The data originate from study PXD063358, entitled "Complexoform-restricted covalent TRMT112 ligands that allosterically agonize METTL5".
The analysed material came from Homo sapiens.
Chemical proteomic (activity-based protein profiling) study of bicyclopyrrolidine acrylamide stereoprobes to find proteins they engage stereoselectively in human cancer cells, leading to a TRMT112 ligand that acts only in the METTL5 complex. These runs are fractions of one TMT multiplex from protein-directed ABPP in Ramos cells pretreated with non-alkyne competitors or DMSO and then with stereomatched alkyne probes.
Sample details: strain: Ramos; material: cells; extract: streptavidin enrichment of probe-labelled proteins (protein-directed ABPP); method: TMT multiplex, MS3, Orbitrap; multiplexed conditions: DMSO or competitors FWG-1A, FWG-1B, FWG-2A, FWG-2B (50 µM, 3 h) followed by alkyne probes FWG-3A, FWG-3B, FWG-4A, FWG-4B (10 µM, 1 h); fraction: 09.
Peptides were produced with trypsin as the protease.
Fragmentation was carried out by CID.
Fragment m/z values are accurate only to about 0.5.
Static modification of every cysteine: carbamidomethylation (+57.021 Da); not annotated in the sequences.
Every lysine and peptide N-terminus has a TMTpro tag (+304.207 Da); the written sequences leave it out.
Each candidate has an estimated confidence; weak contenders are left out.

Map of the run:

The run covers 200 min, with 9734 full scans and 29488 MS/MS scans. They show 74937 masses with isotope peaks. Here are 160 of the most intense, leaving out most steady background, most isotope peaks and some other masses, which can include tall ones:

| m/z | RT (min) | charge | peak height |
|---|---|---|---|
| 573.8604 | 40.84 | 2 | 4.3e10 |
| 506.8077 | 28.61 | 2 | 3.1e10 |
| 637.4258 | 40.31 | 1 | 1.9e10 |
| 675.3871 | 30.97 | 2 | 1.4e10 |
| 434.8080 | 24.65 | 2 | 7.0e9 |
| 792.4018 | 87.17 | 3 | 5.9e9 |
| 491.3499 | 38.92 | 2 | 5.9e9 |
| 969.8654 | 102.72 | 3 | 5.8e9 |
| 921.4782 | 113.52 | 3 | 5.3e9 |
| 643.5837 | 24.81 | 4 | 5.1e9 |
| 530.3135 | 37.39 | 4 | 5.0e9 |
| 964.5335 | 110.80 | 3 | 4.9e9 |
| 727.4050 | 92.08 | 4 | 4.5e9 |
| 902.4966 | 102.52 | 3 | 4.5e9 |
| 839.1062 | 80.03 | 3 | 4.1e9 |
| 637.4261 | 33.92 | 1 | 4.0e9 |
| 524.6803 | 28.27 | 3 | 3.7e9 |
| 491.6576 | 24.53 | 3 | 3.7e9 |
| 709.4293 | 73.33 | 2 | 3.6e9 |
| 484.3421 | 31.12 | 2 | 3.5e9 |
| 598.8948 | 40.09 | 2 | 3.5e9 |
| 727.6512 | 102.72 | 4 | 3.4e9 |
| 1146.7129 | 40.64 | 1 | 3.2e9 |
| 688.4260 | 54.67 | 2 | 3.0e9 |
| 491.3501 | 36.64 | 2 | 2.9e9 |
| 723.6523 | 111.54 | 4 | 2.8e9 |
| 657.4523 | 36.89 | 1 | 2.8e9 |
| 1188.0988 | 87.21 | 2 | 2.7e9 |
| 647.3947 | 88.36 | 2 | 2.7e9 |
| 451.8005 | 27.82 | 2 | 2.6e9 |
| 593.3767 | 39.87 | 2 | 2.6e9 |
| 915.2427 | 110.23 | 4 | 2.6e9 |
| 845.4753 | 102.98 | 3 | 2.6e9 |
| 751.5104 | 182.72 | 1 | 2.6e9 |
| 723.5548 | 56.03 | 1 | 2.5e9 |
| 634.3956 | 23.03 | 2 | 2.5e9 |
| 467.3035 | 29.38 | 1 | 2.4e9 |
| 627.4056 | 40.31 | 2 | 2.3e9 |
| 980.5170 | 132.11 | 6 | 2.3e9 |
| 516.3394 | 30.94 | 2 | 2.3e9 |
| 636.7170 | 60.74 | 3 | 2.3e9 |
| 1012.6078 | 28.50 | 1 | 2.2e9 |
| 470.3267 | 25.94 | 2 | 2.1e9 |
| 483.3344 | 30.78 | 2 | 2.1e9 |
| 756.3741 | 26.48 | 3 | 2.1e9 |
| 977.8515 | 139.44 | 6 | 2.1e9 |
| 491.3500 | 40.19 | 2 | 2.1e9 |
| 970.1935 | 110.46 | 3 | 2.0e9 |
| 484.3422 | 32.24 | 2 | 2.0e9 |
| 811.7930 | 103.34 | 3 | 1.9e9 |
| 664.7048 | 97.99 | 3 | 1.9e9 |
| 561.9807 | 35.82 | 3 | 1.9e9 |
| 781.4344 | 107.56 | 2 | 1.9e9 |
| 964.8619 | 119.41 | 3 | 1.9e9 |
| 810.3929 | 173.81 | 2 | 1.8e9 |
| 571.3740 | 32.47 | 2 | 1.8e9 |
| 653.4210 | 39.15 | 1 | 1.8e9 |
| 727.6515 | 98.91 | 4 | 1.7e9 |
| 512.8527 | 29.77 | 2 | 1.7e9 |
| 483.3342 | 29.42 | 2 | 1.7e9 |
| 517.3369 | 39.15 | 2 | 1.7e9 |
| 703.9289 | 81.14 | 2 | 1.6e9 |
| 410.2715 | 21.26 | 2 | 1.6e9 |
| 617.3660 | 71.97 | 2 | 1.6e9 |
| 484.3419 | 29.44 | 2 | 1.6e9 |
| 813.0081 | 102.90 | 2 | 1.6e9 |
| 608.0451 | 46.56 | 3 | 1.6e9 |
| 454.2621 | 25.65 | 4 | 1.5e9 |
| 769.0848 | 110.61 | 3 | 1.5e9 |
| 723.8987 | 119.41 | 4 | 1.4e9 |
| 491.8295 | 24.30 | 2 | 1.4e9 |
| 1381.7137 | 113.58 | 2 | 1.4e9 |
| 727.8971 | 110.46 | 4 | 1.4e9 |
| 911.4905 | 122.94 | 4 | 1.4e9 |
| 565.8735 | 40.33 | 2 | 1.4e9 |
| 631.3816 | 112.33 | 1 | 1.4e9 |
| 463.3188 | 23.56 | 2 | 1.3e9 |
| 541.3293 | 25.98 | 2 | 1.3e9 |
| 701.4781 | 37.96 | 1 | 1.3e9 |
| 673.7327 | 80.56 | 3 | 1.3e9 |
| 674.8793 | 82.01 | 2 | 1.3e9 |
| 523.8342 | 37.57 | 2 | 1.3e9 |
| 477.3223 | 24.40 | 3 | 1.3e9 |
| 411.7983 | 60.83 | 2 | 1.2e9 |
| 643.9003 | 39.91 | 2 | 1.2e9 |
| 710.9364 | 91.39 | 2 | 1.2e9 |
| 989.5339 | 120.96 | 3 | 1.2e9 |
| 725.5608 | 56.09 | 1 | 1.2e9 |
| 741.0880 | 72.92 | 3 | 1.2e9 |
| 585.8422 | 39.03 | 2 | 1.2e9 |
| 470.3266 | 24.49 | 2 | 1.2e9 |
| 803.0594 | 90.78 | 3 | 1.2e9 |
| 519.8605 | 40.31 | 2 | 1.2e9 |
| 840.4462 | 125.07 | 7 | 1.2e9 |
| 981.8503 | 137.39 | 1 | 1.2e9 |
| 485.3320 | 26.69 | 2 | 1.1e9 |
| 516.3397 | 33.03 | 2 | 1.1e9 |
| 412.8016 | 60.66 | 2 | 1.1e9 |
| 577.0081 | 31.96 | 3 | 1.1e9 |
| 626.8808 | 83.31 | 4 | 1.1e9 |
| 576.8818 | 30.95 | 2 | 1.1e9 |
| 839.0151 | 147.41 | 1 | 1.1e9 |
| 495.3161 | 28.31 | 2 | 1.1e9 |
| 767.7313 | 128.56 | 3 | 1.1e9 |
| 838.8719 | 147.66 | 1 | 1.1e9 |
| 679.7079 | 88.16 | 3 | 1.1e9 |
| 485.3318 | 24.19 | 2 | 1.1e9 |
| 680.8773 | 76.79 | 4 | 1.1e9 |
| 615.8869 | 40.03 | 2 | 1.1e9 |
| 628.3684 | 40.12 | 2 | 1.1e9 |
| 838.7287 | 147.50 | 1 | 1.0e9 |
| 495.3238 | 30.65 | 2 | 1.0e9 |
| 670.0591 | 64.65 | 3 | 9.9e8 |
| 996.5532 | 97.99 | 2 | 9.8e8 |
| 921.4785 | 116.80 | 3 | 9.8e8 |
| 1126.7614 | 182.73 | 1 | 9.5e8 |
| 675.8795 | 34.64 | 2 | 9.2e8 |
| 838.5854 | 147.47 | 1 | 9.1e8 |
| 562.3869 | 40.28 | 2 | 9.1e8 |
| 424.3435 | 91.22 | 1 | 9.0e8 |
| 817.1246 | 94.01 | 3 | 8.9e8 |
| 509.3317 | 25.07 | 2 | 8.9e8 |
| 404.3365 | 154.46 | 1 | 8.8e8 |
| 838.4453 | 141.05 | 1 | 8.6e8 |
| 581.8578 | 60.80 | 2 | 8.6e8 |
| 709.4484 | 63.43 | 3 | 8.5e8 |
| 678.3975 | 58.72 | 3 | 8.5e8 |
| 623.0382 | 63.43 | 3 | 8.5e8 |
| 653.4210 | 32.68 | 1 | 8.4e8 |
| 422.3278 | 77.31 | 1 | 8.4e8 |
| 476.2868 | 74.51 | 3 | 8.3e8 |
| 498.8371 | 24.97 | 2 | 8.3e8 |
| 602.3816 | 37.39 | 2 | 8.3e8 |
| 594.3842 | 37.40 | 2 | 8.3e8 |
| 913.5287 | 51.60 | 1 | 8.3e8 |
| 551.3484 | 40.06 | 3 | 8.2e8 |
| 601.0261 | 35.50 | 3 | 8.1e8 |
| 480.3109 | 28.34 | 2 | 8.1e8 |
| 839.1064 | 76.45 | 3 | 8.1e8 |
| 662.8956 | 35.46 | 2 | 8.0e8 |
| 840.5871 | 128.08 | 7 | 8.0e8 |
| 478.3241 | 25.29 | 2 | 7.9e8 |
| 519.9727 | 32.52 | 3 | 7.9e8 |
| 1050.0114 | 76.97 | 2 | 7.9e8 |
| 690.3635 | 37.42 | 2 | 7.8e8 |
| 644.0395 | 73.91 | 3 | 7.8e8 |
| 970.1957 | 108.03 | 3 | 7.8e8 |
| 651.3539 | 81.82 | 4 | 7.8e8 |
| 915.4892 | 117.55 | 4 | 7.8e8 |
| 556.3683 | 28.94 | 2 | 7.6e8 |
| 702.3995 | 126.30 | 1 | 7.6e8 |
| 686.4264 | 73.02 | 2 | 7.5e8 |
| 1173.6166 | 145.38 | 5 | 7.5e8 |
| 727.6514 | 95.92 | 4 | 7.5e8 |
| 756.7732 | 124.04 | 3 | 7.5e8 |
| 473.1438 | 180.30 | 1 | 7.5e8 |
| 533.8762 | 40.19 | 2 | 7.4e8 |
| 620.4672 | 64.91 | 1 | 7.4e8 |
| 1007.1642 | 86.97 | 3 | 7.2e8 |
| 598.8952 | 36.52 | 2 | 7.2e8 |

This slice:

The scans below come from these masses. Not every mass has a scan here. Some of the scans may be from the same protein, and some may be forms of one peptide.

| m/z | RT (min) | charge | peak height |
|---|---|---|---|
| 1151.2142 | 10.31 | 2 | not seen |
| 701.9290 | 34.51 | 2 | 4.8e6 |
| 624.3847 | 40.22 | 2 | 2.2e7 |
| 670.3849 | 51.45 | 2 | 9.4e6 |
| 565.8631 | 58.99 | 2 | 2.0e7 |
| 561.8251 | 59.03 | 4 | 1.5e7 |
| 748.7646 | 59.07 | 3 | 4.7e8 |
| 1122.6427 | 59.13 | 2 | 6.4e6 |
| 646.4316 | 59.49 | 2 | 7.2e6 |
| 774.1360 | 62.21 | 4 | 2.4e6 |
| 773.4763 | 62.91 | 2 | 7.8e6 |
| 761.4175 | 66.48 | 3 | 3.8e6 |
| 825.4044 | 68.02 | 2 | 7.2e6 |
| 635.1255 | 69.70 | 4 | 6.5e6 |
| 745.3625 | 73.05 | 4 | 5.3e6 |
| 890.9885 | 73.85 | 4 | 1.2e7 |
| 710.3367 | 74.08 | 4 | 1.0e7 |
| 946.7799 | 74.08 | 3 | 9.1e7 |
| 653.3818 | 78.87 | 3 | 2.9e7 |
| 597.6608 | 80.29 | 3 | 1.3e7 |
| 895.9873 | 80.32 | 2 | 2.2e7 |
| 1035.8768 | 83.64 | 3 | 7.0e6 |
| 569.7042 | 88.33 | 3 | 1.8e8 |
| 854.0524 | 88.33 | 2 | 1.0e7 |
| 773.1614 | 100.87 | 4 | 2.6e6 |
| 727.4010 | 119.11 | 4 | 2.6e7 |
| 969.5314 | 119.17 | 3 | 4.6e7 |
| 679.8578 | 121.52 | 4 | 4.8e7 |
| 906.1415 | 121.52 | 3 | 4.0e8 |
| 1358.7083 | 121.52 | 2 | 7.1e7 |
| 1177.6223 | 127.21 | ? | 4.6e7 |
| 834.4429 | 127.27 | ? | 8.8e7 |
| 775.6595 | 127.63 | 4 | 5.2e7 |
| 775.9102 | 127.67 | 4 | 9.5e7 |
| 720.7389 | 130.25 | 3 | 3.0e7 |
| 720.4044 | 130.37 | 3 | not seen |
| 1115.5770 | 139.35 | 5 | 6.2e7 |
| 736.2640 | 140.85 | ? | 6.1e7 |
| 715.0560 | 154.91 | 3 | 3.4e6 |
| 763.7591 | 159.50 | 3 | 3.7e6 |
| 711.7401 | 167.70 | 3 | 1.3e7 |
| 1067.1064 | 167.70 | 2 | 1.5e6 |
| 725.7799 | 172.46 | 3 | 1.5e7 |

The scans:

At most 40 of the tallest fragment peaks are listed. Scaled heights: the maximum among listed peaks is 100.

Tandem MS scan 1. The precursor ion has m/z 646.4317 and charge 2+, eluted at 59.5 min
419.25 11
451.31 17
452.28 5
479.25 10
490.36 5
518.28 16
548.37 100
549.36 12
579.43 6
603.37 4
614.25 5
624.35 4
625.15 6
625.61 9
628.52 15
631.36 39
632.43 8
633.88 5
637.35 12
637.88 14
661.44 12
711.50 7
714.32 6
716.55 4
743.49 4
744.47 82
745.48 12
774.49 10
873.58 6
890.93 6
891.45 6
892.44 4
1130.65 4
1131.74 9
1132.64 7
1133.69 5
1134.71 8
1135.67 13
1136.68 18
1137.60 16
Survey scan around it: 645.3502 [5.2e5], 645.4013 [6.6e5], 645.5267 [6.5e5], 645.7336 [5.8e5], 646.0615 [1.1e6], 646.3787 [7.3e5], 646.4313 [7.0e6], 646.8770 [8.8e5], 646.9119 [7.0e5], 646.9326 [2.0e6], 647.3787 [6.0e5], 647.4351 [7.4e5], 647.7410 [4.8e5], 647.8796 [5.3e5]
Proposed peptide: AAALLPK [90%]
Peaks accounted for:
a2+	419.25
y1+	451.31
y1+ 13C	452.28
a3+	490.36
b3+	518.28
y2+	548.37
y2+ 13C	549.36
a4+	603.37
b4+	631.36
b4+ 13C	632.43
parent-H2O++	637.35
y3+	661.44
a5+	716.55
b5+	744.47
b5+ 13C	745.48
y4+	774.49

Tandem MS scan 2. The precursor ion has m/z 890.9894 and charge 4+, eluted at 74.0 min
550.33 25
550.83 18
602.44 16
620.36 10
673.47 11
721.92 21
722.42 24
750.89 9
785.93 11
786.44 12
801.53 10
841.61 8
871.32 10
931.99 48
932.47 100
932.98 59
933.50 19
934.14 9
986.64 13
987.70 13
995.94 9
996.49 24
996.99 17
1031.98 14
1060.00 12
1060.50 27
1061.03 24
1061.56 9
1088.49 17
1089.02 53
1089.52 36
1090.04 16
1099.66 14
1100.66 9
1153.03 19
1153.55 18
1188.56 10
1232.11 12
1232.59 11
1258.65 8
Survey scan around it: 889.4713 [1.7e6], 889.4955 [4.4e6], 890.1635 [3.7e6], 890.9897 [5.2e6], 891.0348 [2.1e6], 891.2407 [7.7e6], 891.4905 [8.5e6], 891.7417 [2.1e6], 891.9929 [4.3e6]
Proposed peptide: ILAAQGQLSAQGGAQPSVEAPAAPRPTATQLTR [90%]
Peaks accounted for:
b3+	602.44
b4+	673.47
b5+	801.53
b6-NH3+	841.61
y18++	932.47
b17-H2O++	932.98
b7+	986.64
y19++	996.49
y20++	1031.98
y21++	1060.50
y22++	1089.02
b8+	1099.66
b8+ 13C	1100.66
y23++	1153.03
y24++	1188.56
y25++	1232.11

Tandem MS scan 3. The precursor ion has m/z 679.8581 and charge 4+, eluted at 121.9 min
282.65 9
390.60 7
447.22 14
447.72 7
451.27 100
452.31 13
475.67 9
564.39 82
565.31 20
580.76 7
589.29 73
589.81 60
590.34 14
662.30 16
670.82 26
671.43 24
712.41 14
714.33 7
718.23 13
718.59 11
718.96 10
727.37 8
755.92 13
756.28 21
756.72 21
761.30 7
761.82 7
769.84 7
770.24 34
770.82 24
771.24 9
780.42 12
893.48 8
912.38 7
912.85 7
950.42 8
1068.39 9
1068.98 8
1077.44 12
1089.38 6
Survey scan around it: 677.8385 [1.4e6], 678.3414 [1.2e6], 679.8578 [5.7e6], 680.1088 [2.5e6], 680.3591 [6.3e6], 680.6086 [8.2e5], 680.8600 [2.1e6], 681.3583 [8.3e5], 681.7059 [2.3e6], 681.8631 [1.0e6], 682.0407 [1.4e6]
Proposed peptide: TFQVLGNLYSEGDCTYLK [90%]
Peaks accounted for:
y2++	282.65
b5++	447.22
y1+	451.27
y1+ 13C	452.31
y2+	564.39
y2+ 13C	565.31
y7++	580.76
b8++	589.29
b9++	670.82
b10++	714.33
y3+	727.37
y10-H2O++	761.30
b11-H2O++	769.84
y10++	770.24
b4+	780.42
b5+	893.48
y13++	912.38
b6+	950.42
b16++	1077.44

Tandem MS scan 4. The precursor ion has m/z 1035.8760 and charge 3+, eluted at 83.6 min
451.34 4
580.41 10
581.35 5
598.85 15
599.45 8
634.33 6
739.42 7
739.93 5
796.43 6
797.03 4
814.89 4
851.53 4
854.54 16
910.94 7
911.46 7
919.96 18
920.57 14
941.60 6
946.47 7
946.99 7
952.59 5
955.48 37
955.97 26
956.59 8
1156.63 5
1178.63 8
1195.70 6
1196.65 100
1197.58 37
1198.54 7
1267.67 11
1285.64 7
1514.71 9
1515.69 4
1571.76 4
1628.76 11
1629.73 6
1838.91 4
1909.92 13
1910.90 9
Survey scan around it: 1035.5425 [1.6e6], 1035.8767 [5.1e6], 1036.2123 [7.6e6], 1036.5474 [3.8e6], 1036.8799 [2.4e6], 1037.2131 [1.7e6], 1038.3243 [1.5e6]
Proposed peptide: YLSSVSSQETQGGPLAPM[+15.9949]TGTIEK [99%]
Peaks accounted for:
y1+	451.34
y2+	580.41
b2+	581.35
y8++	598.85
y9++	634.33
y11++	739.42
y13++	796.43
b13++	814.89
y5+	851.53
b5+ or b14-H2O++	854.54
b15++	919.96
b6+	941.60
b16-H2O++	946.47
y6+	952.59
b16++	955.48
b8+	1156.63
y8-H2O+	1178.63
y8+	1196.65
y8+ 13C	1197.58
y9+	1267.67
b9+	1285.64
b11+	1514.71
b11+ 13C	1515.69
b12+	1571.76
b13+	1628.76
b13+ 13C	1629.73
b15+	1838.91
b16+	1909.92
b16+ 13C	1910.90

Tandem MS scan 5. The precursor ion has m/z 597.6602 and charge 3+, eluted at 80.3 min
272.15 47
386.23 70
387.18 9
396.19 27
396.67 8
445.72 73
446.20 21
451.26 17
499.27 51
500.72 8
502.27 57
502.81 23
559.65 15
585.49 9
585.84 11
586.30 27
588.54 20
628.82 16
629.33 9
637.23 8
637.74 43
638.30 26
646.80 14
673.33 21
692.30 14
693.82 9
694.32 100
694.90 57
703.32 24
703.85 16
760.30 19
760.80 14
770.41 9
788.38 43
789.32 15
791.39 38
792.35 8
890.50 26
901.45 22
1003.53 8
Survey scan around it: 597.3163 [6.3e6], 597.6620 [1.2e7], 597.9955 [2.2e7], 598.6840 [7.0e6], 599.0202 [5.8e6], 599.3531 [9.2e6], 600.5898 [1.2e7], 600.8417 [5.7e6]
Proposed peptide: GGSWVVIDSSINPR [99%]
Peaks accounted for:
y2+	272.15
y3+	386.23
y3+ 13C	387.18
b6++	445.72
y8++	451.26
y4+	499.27
y9++	500.72
b7++	502.27
b8++	559.65
y5+	586.30
b10-H2O++	637.74
b10++	646.80
y6+	673.33
b4+	692.30
b11-H2O++	694.32
b11++	703.32
b12++	760.30
y7+	788.38
y7+ 13C	789.32
b5+	791.39
b5+ 13C	792.35
b6+	890.50
y8+	901.45
b7+	1003.53

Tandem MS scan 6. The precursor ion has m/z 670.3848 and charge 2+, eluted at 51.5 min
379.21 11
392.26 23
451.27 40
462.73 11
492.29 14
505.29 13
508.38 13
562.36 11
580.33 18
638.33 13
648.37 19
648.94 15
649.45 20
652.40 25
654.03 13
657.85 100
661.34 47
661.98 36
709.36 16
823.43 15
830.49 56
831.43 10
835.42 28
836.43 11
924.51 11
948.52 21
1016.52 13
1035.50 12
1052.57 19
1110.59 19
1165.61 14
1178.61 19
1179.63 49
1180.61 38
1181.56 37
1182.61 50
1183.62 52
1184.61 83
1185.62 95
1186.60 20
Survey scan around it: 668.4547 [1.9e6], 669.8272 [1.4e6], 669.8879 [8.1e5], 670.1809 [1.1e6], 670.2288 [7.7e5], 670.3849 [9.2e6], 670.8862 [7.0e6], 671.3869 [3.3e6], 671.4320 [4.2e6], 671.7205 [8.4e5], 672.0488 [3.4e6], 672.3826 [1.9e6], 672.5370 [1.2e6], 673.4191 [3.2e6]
Proposed peptide: SLGFNTQIR [99%]
Peaks accounted for:
b1+	392.26
b2+	505.29
b3+	562.36
parent-H2O++	661.34
b4+	709.36
b5+	823.43
y7+	835.42
y7+ 13C	836.43
b6+	924.51
y8+	948.52
b7-NH3+	1035.50
b7+	1052.57
b8+	1165.61

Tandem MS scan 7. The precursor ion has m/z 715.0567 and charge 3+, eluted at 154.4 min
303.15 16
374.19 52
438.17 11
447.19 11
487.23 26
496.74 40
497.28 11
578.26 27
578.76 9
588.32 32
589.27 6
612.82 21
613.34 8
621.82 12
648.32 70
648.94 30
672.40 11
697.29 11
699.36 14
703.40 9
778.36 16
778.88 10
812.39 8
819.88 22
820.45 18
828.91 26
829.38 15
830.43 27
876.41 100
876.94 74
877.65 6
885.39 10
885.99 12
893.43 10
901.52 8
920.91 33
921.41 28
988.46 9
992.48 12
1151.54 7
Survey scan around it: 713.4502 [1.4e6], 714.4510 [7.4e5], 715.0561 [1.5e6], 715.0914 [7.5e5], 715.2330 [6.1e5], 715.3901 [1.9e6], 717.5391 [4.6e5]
Proposed peptide: none found

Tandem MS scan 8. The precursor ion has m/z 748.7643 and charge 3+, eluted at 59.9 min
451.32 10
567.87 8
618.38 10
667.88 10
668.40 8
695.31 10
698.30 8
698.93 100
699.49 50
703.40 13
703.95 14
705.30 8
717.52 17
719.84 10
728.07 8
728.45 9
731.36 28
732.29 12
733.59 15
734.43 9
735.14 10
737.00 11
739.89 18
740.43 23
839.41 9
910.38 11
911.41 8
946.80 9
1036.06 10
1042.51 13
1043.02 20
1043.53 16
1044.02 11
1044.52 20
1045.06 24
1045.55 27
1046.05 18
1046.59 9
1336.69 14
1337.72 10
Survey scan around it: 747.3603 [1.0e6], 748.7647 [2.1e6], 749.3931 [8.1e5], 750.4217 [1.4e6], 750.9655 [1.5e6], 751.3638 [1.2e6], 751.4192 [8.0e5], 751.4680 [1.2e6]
Proposed peptide: KLGVQTVAVYSEADR [90%]
Peaks accounted for:
b5++	567.87
b6++	618.38
b7++	667.88
y13++	698.30
b8++	703.95
y6+	740.43
y7+	839.41
y8+	910.38
b14++	1036.06

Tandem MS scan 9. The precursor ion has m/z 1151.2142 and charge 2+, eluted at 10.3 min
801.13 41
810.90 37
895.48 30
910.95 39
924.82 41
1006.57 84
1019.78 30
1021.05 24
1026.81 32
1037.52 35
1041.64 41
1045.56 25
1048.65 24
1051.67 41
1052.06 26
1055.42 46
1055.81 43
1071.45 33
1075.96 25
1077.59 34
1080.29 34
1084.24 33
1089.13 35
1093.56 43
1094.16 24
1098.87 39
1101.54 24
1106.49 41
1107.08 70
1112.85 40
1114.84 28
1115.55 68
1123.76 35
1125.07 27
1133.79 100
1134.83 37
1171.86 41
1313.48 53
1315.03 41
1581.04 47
Proposed peptide: none found

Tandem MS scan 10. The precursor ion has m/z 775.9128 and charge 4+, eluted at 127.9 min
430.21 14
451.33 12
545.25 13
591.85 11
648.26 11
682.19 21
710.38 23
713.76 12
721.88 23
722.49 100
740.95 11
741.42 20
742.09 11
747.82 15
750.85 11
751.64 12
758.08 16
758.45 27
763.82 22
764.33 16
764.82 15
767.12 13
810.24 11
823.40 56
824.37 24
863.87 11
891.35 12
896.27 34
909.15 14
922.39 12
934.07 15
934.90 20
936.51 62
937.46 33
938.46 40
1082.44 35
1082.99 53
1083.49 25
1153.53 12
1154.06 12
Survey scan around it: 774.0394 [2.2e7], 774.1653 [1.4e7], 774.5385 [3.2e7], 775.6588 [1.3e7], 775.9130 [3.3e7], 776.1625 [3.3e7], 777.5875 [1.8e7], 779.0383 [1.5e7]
Proposed peptide: EEFLIPIYHQVAVQFADLHDTPGR picked at isotope +1 [90%]
Peaks accounted for:
y4+	430.21
y5+	545.25
y6+	682.19
b3+	710.38
y13++	713.76
y19+++	722.49
y14++	763.82
b4+	823.40
b4+ 13C	824.37
y16++	896.27
b13++	922.39
b5+	936.51
b5+ 13C	937.46
y19++	1082.99

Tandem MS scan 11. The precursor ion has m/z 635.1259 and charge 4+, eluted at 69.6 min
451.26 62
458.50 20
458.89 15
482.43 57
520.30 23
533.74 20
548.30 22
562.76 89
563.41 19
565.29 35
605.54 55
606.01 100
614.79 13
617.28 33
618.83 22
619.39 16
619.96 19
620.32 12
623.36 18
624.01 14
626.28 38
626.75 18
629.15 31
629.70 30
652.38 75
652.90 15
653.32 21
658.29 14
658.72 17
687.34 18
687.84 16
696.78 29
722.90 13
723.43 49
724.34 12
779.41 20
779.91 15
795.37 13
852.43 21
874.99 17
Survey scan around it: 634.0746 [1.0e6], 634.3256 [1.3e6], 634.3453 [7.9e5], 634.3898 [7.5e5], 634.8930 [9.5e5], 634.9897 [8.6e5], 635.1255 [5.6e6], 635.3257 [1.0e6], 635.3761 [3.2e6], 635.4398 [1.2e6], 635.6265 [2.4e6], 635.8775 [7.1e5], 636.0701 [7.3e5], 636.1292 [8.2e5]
Proposed peptide: KITDGLHALQEASNK [99%]
Peaks accounted for:
y1+	451.26
b8+++	482.43
y2-NH3+	548.30
b10+++ or b5++	562.76
y2+	565.29
b11+++	606.01
b6++	618.83
y3+	652.38
b7++	687.34
b8++	722.90
y4+	723.43
y4+ 13C	724.34
b9++	779.41
y5+	852.43

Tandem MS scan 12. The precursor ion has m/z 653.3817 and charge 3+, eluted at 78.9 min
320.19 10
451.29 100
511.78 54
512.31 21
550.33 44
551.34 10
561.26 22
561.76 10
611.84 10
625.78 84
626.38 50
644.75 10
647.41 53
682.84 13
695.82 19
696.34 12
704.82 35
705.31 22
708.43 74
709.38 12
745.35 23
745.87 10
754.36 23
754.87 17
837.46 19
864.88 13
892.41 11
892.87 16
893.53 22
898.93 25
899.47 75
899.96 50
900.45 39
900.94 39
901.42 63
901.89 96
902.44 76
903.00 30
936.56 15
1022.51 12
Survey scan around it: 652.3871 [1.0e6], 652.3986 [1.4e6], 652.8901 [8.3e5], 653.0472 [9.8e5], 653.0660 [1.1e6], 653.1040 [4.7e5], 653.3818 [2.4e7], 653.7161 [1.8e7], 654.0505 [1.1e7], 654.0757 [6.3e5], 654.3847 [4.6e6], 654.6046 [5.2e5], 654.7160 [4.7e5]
Proposed peptide: RWFVEVEGTVK [99%]
Peaks accounted for:
y1+	451.29
b5++	511.78
y2+	550.33
y2+ 13C	551.34
b6++	561.26
b7++	625.78
b2+	647.41
b9-H2O++	695.82
b9++	704.82
y4+	708.43
y4+ 13C	709.38
b10-H2O++	745.35
b10++	754.36
y5+	837.46
b4+	893.53
y6+	936.56
b5+	1022.51

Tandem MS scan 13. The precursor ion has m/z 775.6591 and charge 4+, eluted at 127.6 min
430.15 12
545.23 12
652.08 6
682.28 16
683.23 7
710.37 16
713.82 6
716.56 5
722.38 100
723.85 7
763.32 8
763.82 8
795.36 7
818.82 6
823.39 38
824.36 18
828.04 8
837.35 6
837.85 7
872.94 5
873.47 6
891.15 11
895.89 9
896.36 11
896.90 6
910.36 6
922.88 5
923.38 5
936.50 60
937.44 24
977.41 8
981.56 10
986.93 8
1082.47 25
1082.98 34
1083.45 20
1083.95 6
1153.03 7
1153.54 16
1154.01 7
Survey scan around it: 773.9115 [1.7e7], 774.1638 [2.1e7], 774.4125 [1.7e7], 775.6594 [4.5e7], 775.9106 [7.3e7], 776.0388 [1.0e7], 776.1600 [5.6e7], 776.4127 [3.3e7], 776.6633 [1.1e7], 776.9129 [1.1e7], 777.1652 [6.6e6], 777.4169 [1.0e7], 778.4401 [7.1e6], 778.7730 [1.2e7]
Proposed peptide: EEFLIPIYHQVAVQFADLHDTPGR [99%]
Peaks accounted for:
y4+	430.15
y5+	545.23
y6+	682.28
y6+ 13C	683.23
b3+	710.37
y13++	713.82
y19+++	722.38
b9++	723.85
y14++	763.32
y7+	795.36
b4+	823.39
b4+ 13C	824.36
b11++	837.35
b12++	873.47
b20+++	891.15
y16++	896.36
y8+	910.36
b5+	936.50
b5+ 13C	937.44
y17++	977.41
y9+	981.56
b14++	986.93
y19++	1082.98
b17++	1153.54

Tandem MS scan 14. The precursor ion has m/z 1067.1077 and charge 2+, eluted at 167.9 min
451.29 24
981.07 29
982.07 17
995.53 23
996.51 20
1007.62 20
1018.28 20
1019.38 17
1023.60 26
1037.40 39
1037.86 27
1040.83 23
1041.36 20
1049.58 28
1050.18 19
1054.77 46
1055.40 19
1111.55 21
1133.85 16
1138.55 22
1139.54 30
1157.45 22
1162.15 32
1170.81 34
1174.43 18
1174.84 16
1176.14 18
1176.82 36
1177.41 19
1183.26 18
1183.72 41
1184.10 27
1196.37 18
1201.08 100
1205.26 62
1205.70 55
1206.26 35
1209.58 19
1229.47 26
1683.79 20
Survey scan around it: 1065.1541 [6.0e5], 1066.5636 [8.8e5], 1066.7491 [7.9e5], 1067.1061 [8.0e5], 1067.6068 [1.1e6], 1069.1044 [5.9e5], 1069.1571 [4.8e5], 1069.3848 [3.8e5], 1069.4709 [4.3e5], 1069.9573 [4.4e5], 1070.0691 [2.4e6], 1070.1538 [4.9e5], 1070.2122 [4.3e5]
Proposed peptide: EDFTLLDFINAVK [90%]
Peaks accounted for:
y1+	451.29
y6+	995.53
b6+	1023.60
b7+	1138.55

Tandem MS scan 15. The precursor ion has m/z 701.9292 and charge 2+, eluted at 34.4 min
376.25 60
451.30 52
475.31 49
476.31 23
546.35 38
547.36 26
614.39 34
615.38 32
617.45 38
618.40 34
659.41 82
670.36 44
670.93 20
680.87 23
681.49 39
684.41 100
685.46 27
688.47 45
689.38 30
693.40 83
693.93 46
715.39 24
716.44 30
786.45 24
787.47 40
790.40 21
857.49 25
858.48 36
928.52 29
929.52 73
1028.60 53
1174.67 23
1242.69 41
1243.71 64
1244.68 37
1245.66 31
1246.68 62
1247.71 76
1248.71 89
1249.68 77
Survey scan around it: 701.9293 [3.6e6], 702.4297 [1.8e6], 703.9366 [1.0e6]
Proposed peptide: AVAAATYK [99%]
Peaks accounted for:
b1+	376.25
y1+	451.30
b2+	475.31
b3+	546.35
y2+	614.39
b4+	617.45
b5+	688.47
y3+	715.39
y4+	786.45
y5+	857.49
y6+	928.52

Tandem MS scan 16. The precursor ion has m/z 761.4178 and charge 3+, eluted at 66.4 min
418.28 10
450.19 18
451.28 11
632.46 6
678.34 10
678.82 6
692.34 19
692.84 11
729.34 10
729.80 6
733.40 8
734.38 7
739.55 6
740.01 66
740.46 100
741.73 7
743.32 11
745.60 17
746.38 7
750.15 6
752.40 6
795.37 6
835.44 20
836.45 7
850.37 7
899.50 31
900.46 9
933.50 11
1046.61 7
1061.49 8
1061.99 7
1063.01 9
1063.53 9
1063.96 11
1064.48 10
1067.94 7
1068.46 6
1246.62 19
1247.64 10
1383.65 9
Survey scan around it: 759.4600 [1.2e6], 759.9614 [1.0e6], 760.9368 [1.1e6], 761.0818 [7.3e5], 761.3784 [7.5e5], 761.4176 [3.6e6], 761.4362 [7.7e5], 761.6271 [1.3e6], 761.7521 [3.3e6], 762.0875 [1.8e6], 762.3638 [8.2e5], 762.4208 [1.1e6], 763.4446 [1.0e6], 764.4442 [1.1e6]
Proposed peptide: LLNSSNIAEHPGFM[+15.9949]K [99%]
Peaks accounted for:
b1+	418.28
y5++	450.19
y1+	451.28
b10++	692.34
b11++	740.46
y5+	899.50
y5+ 13C	900.46
b6+	933.50
b7+	1046.61
b9+	1246.62
b9+ 13C	1247.64
b10+	1383.65

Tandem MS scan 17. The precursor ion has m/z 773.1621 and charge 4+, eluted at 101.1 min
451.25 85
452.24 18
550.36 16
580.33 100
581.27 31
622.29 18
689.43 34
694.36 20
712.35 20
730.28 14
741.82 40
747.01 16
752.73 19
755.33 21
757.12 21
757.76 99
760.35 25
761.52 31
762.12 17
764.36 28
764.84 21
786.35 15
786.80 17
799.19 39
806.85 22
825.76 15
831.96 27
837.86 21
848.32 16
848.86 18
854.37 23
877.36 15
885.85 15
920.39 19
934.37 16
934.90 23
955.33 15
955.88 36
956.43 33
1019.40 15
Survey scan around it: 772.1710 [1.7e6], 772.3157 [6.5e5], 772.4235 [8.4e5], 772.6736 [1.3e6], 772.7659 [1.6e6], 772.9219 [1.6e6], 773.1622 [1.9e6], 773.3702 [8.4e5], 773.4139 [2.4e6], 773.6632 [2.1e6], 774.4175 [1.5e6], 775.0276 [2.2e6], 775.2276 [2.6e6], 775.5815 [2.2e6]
Relative to scan 4, the neutral mass is about 15.99 Da lighter. Recurring here: scan 4's b15++, b16++, y1+ and y2+.
Proposed peptide: YLSSVSSQETQGGPLAPMTGTIEK [90%]
Peaks accounted for:
y1+	451.25
y1+ 13C	452.24
y2+	580.33
b4+	755.33
y12++	760.35
b12++	786.80
b5+	854.37
b15++	920.39
b16++	955.88

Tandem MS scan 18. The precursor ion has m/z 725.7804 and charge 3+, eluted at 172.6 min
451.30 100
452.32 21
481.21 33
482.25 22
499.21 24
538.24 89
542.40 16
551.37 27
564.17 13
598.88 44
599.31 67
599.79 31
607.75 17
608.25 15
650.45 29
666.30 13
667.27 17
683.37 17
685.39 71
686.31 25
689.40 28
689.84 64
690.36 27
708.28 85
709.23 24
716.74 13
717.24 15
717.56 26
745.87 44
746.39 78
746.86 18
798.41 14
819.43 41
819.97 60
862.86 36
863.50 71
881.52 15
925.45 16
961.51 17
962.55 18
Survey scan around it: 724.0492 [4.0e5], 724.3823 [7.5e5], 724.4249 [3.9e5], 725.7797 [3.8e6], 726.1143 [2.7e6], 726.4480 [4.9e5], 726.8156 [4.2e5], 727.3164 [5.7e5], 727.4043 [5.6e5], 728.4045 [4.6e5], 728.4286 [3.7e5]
Proposed peptide: LIILENTIYLFSK [90%]
Peaks accounted for:
y1+	451.30
y1+ 13C	452.32
y2+	538.24
b7-H2O++	542.40
b7++	551.37
b8-H2O++	598.88
b8++	607.75
y3+	685.39
y3+ 13C	686.31
b9++	689.84
b10++	746.39
y4+	798.41
b11++	819.97
b12++	863.50
y5+	961.51

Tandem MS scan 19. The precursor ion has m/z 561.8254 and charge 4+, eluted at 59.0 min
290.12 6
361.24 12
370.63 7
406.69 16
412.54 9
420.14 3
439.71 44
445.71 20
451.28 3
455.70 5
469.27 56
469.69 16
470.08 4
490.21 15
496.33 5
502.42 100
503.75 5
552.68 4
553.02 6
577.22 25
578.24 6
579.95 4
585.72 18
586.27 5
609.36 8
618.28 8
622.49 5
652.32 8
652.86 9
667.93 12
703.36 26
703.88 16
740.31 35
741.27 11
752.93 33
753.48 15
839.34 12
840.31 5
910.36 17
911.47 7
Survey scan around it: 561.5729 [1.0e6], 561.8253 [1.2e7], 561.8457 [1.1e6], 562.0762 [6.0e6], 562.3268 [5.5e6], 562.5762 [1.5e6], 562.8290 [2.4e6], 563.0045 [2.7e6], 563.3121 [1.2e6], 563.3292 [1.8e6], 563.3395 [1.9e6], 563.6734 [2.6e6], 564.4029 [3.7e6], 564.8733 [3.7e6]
The same neutral mass as scan 8, at another charge. Shared peaks include that scan's b6++, b7++, y6+, y7+ and y8+.
Proposed peptide: KLGVQTVAVYSEADR [99%]
Peaks accounted for:
y2+	290.12
y3+	361.24
y6++	370.63
y7++	420.14
y8++	455.70
y4+	490.21
y9-H2O++	496.33
b4++	503.75
y5+	577.22
y5+ 13C	578.24
b6++	618.28
b7++	667.93
b8++	703.36
y6+	740.31
y6+ 13C	741.27
b9++	752.93
y7+	839.34
y7+ 13C	840.31
y8+	910.36
y8+ 13C	911.47

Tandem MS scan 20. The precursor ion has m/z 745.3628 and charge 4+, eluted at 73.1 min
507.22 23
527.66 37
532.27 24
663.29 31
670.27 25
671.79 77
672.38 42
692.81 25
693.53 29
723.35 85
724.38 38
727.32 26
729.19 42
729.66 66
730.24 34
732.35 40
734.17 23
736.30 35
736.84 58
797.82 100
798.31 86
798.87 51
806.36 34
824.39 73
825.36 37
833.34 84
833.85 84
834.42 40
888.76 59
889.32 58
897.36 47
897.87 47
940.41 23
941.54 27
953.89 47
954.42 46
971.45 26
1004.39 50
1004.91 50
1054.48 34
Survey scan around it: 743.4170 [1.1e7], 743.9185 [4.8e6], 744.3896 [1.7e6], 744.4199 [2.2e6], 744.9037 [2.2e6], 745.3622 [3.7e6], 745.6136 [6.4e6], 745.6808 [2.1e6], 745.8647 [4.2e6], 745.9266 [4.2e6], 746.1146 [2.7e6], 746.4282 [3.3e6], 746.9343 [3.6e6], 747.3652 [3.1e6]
Proposed peptide: AMTDTFTLQAHDQFSPFSSSSGRR [90%]
Peaks accounted for:
b2+	507.22
y14+++	532.27
y18+++	670.27
y12++	671.79
b10++	692.81
b4+	723.35
b4+ 13C	724.38
y13++	729.66
y7+	736.30
y14++	797.82
b5+	824.39
b5+ 13C	825.36
y15++	833.85
y16++	897.87
y17++	953.89
b6+	971.45
y18++	1004.91

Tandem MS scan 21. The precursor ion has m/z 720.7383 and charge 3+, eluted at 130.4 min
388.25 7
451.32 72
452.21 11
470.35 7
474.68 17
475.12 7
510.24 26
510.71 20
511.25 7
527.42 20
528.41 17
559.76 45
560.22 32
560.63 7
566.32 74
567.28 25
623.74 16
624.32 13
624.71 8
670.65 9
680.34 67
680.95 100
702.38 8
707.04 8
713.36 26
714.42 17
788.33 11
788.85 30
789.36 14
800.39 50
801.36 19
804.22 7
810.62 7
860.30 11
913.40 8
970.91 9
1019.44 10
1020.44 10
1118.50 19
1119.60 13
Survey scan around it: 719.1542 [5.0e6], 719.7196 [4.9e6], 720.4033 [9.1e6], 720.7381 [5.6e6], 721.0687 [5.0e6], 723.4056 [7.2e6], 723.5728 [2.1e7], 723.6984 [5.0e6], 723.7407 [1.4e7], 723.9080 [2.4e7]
Proposed peptide: IQAMEAAVQLSFDK picked at isotope +1 [99%]
Peaks accounted for:
y1+	451.32
y1+ 13C	452.21
b6++	474.68
b7++	510.24
b8++	559.76
y2+	566.32
y2+ 13C	567.28
b9++	623.74
b10++	680.34
y3+	713.36
y4+	800.39
y4+ 13C	801.36
y5+	913.40
b7+	1019.44
b8+	1118.50
b8+ 13C	1119.60

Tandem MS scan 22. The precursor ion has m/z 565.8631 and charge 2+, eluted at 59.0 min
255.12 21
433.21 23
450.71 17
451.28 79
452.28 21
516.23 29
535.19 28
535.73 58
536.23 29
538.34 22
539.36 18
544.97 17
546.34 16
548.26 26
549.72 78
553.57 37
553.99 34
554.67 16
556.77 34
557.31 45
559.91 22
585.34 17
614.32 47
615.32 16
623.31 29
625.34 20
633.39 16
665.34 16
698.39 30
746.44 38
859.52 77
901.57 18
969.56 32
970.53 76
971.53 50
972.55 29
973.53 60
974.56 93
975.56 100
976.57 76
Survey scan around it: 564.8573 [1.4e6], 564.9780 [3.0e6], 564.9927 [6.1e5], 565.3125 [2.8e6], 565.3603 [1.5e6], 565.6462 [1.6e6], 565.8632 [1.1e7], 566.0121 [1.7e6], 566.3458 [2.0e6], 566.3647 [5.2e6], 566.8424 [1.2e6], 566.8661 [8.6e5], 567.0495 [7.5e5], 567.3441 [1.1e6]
Proposed peptide: QLSILPR [50%]; QLSLLPR [50%]
I/L variants: identical fragment masses.
Peaks accounted for under the best match:
y2-NH3+	255.12
b1+	433.21
b2+	546.34
parent-H2O++	556.77
y5+	585.34
b3+	633.39
y6+	698.39
b4+	746.44
b5+	859.52

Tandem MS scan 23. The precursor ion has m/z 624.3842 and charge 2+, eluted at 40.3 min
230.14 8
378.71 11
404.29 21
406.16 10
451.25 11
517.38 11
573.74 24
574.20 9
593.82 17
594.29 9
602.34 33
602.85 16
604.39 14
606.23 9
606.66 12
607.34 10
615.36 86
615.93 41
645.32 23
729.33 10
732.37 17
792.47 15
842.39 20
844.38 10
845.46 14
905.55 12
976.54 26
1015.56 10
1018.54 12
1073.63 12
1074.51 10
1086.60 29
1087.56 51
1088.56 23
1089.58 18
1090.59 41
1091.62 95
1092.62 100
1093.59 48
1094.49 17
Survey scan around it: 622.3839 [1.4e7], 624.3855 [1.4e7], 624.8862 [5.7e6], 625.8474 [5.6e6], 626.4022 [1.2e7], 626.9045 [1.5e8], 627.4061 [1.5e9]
Proposed peptide: TLATTLAPR [99%]
Peaks accounted for:
b1+	406.16
parent-H2O++	615.36
y7+	729.33
b5+	792.47
y8+	842.39
b6+	905.55
b7+	976.54
b8+	1073.63

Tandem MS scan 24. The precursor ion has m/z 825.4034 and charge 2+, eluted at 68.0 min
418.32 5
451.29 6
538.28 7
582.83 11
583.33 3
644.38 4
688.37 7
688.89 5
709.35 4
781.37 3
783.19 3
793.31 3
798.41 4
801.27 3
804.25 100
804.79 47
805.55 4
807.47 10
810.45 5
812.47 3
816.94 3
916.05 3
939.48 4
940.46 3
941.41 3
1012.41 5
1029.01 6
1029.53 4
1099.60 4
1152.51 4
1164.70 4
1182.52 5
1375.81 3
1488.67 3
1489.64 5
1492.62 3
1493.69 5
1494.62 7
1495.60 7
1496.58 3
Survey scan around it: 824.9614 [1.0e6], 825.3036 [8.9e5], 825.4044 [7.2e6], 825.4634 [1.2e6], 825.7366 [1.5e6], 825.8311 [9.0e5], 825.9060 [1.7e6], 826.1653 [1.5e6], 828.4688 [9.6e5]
Proposed peptide: YGLAWQEYCR [90%]
Peaks accounted for:
y9-H2O++	582.83
b4+	709.35
y7+	1012.41
b7+	1152.51
y9+	1182.52

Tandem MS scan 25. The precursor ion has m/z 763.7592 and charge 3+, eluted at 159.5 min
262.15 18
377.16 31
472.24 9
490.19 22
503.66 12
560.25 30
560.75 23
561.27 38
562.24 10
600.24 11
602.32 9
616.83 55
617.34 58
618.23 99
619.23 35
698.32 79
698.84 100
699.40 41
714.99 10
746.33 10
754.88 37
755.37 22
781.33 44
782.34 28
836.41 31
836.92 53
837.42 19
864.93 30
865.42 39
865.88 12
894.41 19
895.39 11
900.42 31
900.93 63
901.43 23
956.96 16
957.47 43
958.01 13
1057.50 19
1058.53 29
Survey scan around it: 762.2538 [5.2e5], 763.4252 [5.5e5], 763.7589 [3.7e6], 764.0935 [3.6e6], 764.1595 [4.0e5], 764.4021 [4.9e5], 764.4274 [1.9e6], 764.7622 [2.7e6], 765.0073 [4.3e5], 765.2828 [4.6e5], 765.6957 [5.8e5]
Proposed peptide: IALTSSELLYIYGALDSR [99%]
Peaks accounted for:
y2+	262.15
y3+	377.16
y4-H2O+	472.24
y4+	490.19
y5+	561.27
y5+ 13C	562.24
y6-H2O+	600.24
b3+	602.32
b9++	617.34
y6+	618.23
y6+ 13C	619.23
b10++	698.84
b11++	754.88
y7+	781.33
y7+ 13C	782.34
b12++	836.92
b13++	865.42
y8+	894.41
y8+ 13C	895.39
b14++	900.42
b15++	957.47
y9+	1057.50
b17++	1058.53

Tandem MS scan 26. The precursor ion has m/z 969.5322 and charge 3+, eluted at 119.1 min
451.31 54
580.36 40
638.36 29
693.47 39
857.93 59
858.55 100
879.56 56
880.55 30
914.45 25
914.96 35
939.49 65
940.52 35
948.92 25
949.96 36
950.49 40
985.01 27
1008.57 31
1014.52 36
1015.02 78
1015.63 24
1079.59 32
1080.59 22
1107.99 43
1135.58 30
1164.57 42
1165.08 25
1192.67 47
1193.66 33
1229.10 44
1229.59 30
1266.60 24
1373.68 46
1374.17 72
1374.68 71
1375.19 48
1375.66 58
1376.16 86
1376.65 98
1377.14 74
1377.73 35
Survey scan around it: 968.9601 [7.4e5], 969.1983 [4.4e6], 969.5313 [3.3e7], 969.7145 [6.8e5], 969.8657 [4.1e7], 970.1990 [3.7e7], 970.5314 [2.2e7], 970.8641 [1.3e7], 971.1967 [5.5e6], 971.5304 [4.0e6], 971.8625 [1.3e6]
Proposed peptide: AYVWDNNKDLAEWLEK [99%]
Peaks accounted for:
y1+	451.31
y2+	580.36
b3+	638.36
y3+	693.47
b9++	857.93
y4+	879.56
y4+ 13C	880.55
b10++	914.96
b5+	939.49
b5+ 13C	940.52
b11++	950.49
y11++	985.01
y5+	1008.57
b12++	1015.02
y6+	1079.59
y6+ 13C	1080.59
b13++	1107.99
y13++	1135.58
b14++	1164.57
y7+	1192.67
y7+ 13C	1193.66
b15++	1229.10
y15++	1266.60

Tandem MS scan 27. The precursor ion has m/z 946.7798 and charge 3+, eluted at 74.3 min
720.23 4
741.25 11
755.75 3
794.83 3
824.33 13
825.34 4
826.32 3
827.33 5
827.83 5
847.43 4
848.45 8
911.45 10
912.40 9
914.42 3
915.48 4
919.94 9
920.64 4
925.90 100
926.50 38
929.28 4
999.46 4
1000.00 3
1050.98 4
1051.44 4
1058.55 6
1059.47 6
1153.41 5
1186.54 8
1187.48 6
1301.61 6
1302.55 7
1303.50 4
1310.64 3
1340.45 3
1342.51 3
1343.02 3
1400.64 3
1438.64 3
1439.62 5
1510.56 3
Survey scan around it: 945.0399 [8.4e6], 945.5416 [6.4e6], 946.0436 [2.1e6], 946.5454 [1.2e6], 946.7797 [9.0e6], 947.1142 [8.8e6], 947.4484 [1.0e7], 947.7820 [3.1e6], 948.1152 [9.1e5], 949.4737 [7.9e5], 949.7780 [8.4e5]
Proposed peptide: AM[+15.9949]TDTFTLQAHDQFSPFSSSSGR [90%]
Peaks accounted for:
y8+	824.33
y8+ 13C	825.34
y9+	911.45
y17++	926.50
y18++	1000.00
y10+	1058.55
y11+	1186.54
y11+ 13C	1187.48
y12+	1301.61
b10+	1400.64
y13+	1438.64

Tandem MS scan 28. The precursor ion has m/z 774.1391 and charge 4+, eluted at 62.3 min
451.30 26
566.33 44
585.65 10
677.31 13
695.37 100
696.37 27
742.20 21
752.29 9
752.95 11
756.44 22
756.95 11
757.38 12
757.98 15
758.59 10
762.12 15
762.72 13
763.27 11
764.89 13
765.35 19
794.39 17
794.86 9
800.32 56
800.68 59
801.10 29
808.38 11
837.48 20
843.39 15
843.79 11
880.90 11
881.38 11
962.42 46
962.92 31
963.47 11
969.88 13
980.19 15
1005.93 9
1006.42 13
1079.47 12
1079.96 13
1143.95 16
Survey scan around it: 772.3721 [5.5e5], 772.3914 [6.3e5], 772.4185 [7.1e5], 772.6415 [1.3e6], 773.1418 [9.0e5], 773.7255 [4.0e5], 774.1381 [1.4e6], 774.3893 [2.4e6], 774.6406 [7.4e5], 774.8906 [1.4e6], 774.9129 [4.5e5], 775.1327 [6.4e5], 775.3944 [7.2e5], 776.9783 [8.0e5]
Proposed peptide: NNVAIAVTYNHDGSYSM[+15.9949]QIEDK [90%]
Peaks accounted for:
y1+	451.30
y2+	566.33
y3-H2O+	677.31
y3+	695.37
y3+ 13C	696.37
y4+	808.38
b13++	837.48
b14++	880.90
b15++	962.42
b16++	1006.42
b17++	1079.96
b18++	1143.95

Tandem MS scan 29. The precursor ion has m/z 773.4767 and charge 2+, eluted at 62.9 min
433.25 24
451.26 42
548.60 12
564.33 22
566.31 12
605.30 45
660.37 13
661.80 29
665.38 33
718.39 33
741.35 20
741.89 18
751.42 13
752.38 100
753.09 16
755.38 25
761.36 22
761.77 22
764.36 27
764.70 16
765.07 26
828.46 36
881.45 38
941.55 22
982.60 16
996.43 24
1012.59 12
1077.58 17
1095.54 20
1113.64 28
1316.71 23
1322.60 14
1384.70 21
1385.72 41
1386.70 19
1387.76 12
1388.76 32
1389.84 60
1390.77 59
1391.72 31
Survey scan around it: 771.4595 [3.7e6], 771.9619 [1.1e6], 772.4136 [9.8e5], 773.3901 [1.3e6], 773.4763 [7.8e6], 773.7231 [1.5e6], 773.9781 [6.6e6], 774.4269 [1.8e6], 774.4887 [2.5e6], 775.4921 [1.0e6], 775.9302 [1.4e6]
Proposed peptide: QTALYTLK [99%]
Peaks accounted for:
b1+	433.25
y1+	451.26
y2+	564.33
b3+	605.30
y3+	665.38
b4+	718.39
parent-H2O++	764.36
y4+	828.46
b5+	881.45
y5+	941.55
b6+	982.60
y6+	1012.59
b7-H2O+	1077.58
b7+	1095.54
y7+	1113.64

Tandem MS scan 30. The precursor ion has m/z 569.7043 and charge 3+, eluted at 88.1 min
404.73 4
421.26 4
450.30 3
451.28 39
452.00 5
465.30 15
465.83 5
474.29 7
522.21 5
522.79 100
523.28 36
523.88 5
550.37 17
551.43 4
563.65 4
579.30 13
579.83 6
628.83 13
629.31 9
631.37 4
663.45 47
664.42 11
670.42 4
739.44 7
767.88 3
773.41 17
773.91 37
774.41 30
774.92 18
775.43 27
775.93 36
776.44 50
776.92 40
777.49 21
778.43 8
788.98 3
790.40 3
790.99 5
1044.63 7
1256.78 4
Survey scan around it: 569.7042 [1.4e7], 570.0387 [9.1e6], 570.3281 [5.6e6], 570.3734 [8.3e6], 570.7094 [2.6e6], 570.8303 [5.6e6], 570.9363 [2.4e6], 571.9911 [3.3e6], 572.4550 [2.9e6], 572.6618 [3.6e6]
Proposed peptide: RLLLEDLVK [99%]
Peaks accounted for:
y1+	451.28
b5++	465.30
b6++	522.79
y2+	550.37
y2+ 13C	551.43
parent-H2O+++	563.65
b7++	579.30
b8++	628.83
y3+	663.45
y3+ 13C	664.42
b3-NH3+	670.42
b6+	1044.63
b8+	1256.78

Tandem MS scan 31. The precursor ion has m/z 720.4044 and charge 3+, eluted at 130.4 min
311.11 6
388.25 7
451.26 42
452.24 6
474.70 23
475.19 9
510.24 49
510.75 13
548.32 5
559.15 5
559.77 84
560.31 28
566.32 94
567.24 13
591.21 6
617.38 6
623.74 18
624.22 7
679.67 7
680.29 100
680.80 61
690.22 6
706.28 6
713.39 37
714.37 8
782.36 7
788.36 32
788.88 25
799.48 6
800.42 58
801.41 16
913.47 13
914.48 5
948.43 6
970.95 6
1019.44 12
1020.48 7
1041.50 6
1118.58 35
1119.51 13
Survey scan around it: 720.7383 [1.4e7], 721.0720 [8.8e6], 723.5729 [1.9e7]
Proposed peptide: IQAMEAAVQLSFDK [99%]
Peaks accounted for:
y1+	451.26
y1+ 13C	452.24
b6++	474.70
b7++	510.24
y2-H2O+	548.32
b8++	559.77
y2+	566.32
y2+ 13C	567.24
b3+	617.38
b9++	623.74
b10++	680.29
y10++	706.28
y3+	713.39
y3+ 13C	714.37
y4-H2O+	782.36
b12-H2O++	788.36
y4+	800.42
y4+ 13C	801.41
y5+	913.47
y5+ 13C	914.48
b6+	948.43
b7+	1019.44
b7+ 13C	1020.48
y6+	1041.50
b8+	1118.58
b8+ 13C	1119.51

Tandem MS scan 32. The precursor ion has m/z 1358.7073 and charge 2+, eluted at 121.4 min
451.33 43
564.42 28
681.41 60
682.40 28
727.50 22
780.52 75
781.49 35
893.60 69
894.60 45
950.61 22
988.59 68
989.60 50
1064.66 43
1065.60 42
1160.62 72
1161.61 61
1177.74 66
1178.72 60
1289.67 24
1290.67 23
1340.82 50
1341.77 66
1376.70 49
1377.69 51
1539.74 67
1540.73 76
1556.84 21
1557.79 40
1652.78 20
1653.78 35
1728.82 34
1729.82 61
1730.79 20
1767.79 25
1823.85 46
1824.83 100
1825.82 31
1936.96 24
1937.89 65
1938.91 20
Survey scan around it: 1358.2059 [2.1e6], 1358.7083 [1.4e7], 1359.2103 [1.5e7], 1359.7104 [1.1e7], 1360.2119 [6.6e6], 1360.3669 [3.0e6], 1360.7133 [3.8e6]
Same neutral mass as scan 3, at another charge. Recurring here: that scan's b4+, b5+, b6+, y1+, y2+ and y3+.
Proposed peptide: TFQVLGNLYSEGDCTYLK [99%]
Peaks accounted for:
y1+	451.33
y2+	564.42
b3+	681.41
b3+ 13C	682.40
y3+	727.50
b4+	780.52
b4+ 13C	781.49
b5+	893.60
b5+ 13C	894.60
b6+	950.61
y5+	988.59
y5+ 13C	989.60
b7+	1064.66
y7+	1160.62
y7+ 13C	1161.61
b8+	1177.74
b8+ 13C	1178.72
y8+	1289.67
y8+ 13C	1290.67
b9+	1340.82
y9+	1376.70
y9+ 13C	1377.69
y10+	1539.74
y10+ 13C	1540.73
b11+	1556.84
y11+	1652.78
b13+	1728.82
y13+	1823.85
y14+	1936.96

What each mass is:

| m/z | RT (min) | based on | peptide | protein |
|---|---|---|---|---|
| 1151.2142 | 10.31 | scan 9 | unassigned | - |
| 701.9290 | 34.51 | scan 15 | AVAAATYK | SART3 |
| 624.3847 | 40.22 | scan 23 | TLATTLAPR | HEATR1 |
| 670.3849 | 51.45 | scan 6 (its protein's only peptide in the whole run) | SLGFNTQIR | CRYBG1 (rests on one peptide) |
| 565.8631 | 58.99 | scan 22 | QLSILPR (I or L uncertain) | SART3 (or a close relative) |
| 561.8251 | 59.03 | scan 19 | KLGVQTVAVYSEADR | MCCC1 |
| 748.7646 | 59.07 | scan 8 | KLGVQTVAVYSEADR | MCCC1 |
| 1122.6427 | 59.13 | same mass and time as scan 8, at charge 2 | KLGVQTVAVYSEADR | MCCC1 |
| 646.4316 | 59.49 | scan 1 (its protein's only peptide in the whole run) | AAALLPK | NDST1 (rests on one peptide) |
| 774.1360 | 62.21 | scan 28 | NNVAIAVTYNHDGSYSM[+15.9949]QIEDK | MCCC1 |
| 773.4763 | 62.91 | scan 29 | QTALYTLK | HEATR1 |
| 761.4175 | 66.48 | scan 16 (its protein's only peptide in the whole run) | LLNSSNIAEHPGFM[+15.9949]K | CNOT10 (rests on one peptide) |
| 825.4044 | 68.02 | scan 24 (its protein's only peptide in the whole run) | YGLAWQEYCR | TM7SF2 (rests on one peptide) |
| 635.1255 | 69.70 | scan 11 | KITDGLHALQEASNK | SMC2 |
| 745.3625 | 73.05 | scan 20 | AMTDTFTLQAHDQFSPFSSSSGRR | MCCC1 |
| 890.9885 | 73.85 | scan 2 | ILAAQGQLSAQGGAQPSVEAPAAPRPTATQLTR | SLC25A22 |
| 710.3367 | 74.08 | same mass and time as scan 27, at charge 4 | AM[+15.9949]TDTFTLQAHDQFSPFSSSSGR | MCCC1 |
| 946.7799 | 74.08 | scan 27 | AM[+15.9949]TDTFTLQAHDQFSPFSSSSGR | MCCC1 |
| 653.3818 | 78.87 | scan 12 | RWFVEVEGTVK | ACACA |
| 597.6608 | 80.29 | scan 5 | GGSWVVIDSSINPR | ACACA |
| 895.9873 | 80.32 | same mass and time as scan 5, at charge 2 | GGSWVVIDSSINPR | ACACA |
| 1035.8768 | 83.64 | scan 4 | YLSSVSSQETQGGPLAPM[+15.9949]TGTIEK | MCCC1 |
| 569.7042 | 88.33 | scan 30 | RLLLEDLVK | ACACA |
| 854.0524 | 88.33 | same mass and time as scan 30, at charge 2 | RLLLEDLVK | ACACA |
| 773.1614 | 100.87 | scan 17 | YLSSVSSQETQGGPLAPMTGTIEK | MCCC1 |
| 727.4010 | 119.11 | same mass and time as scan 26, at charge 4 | AYVWDNNKDLAEWLEK | ACACA |
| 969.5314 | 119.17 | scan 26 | AYVWDNNKDLAEWLEK | ACACA |
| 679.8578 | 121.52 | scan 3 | TFQVLGNLYSEGDCTYLK | MCCC1 |
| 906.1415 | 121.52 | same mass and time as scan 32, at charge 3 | TFQVLGNLYSEGDCTYLK | MCCC1 |
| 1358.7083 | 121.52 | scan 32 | TFQVLGNLYSEGDCTYLK | MCCC1 |
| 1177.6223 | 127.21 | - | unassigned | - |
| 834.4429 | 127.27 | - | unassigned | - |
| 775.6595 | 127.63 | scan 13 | EEFLIPIYHQVAVQFADLHDTPGR | ACACA |
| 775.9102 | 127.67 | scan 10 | EEFLIPIYHQVAVQFADLHDTPGR picked at isotope +1 | ACACA |
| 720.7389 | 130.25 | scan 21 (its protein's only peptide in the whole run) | IQAMEAAVQLSFDK picked at isotope +1 | GEMIN8 (rests on one peptide) |
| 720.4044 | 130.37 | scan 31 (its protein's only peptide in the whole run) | IQAMEAAVQLSFDK | GEMIN8 (rests on one peptide) |
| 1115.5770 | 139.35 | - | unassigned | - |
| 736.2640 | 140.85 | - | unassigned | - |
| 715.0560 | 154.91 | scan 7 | unassigned | - |
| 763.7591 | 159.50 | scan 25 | IALTSSELLYIYGALDSR | MTPAP |
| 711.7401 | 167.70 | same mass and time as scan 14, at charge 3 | EDFTLLDFINAVK | UBA6 |
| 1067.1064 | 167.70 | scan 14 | EDFTLLDFINAVK | UBA6 |
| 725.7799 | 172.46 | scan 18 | LIILENTIYLFSK | MCCC1 |

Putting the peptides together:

- Scans 3, 4, 8, 17, 18, 19, 20, 27, 28 and 32: 7 peptides of Methylcrotonoyl-CoA carboxylase subunit alpha, mitochondrial (MCCC1, Q96RQ3). These scans cover residues 70-84, 521-544, 560-599, 611-623 and 636-659 of its 725 residues.
- Scans 5, 10, 12, 13, 26 and 30: 5 peptides of Acetyl-CoA carboxylase 1 (ACACA, Q13085). These scans cover residues 2090-2103, 2172-2195, 2221-2229 and 2250-2276 of its 2346 residues.
- Scans 15 and 22: 2 peptides of Spliceosome associated factor 3, U4/U6 recycling protein (SART3, Q15020). These scans cover residues 42-49 and 912-918 of its 963 residues. 1 of the peptides could also come from a close relative.
- Scans 23 and 29: 2 peptides of HEAT repeat-containing protein 1 (HEATR1, Q9H583). These scans cover residues 1668-1675 and 1812-1820 of its 2144 residues.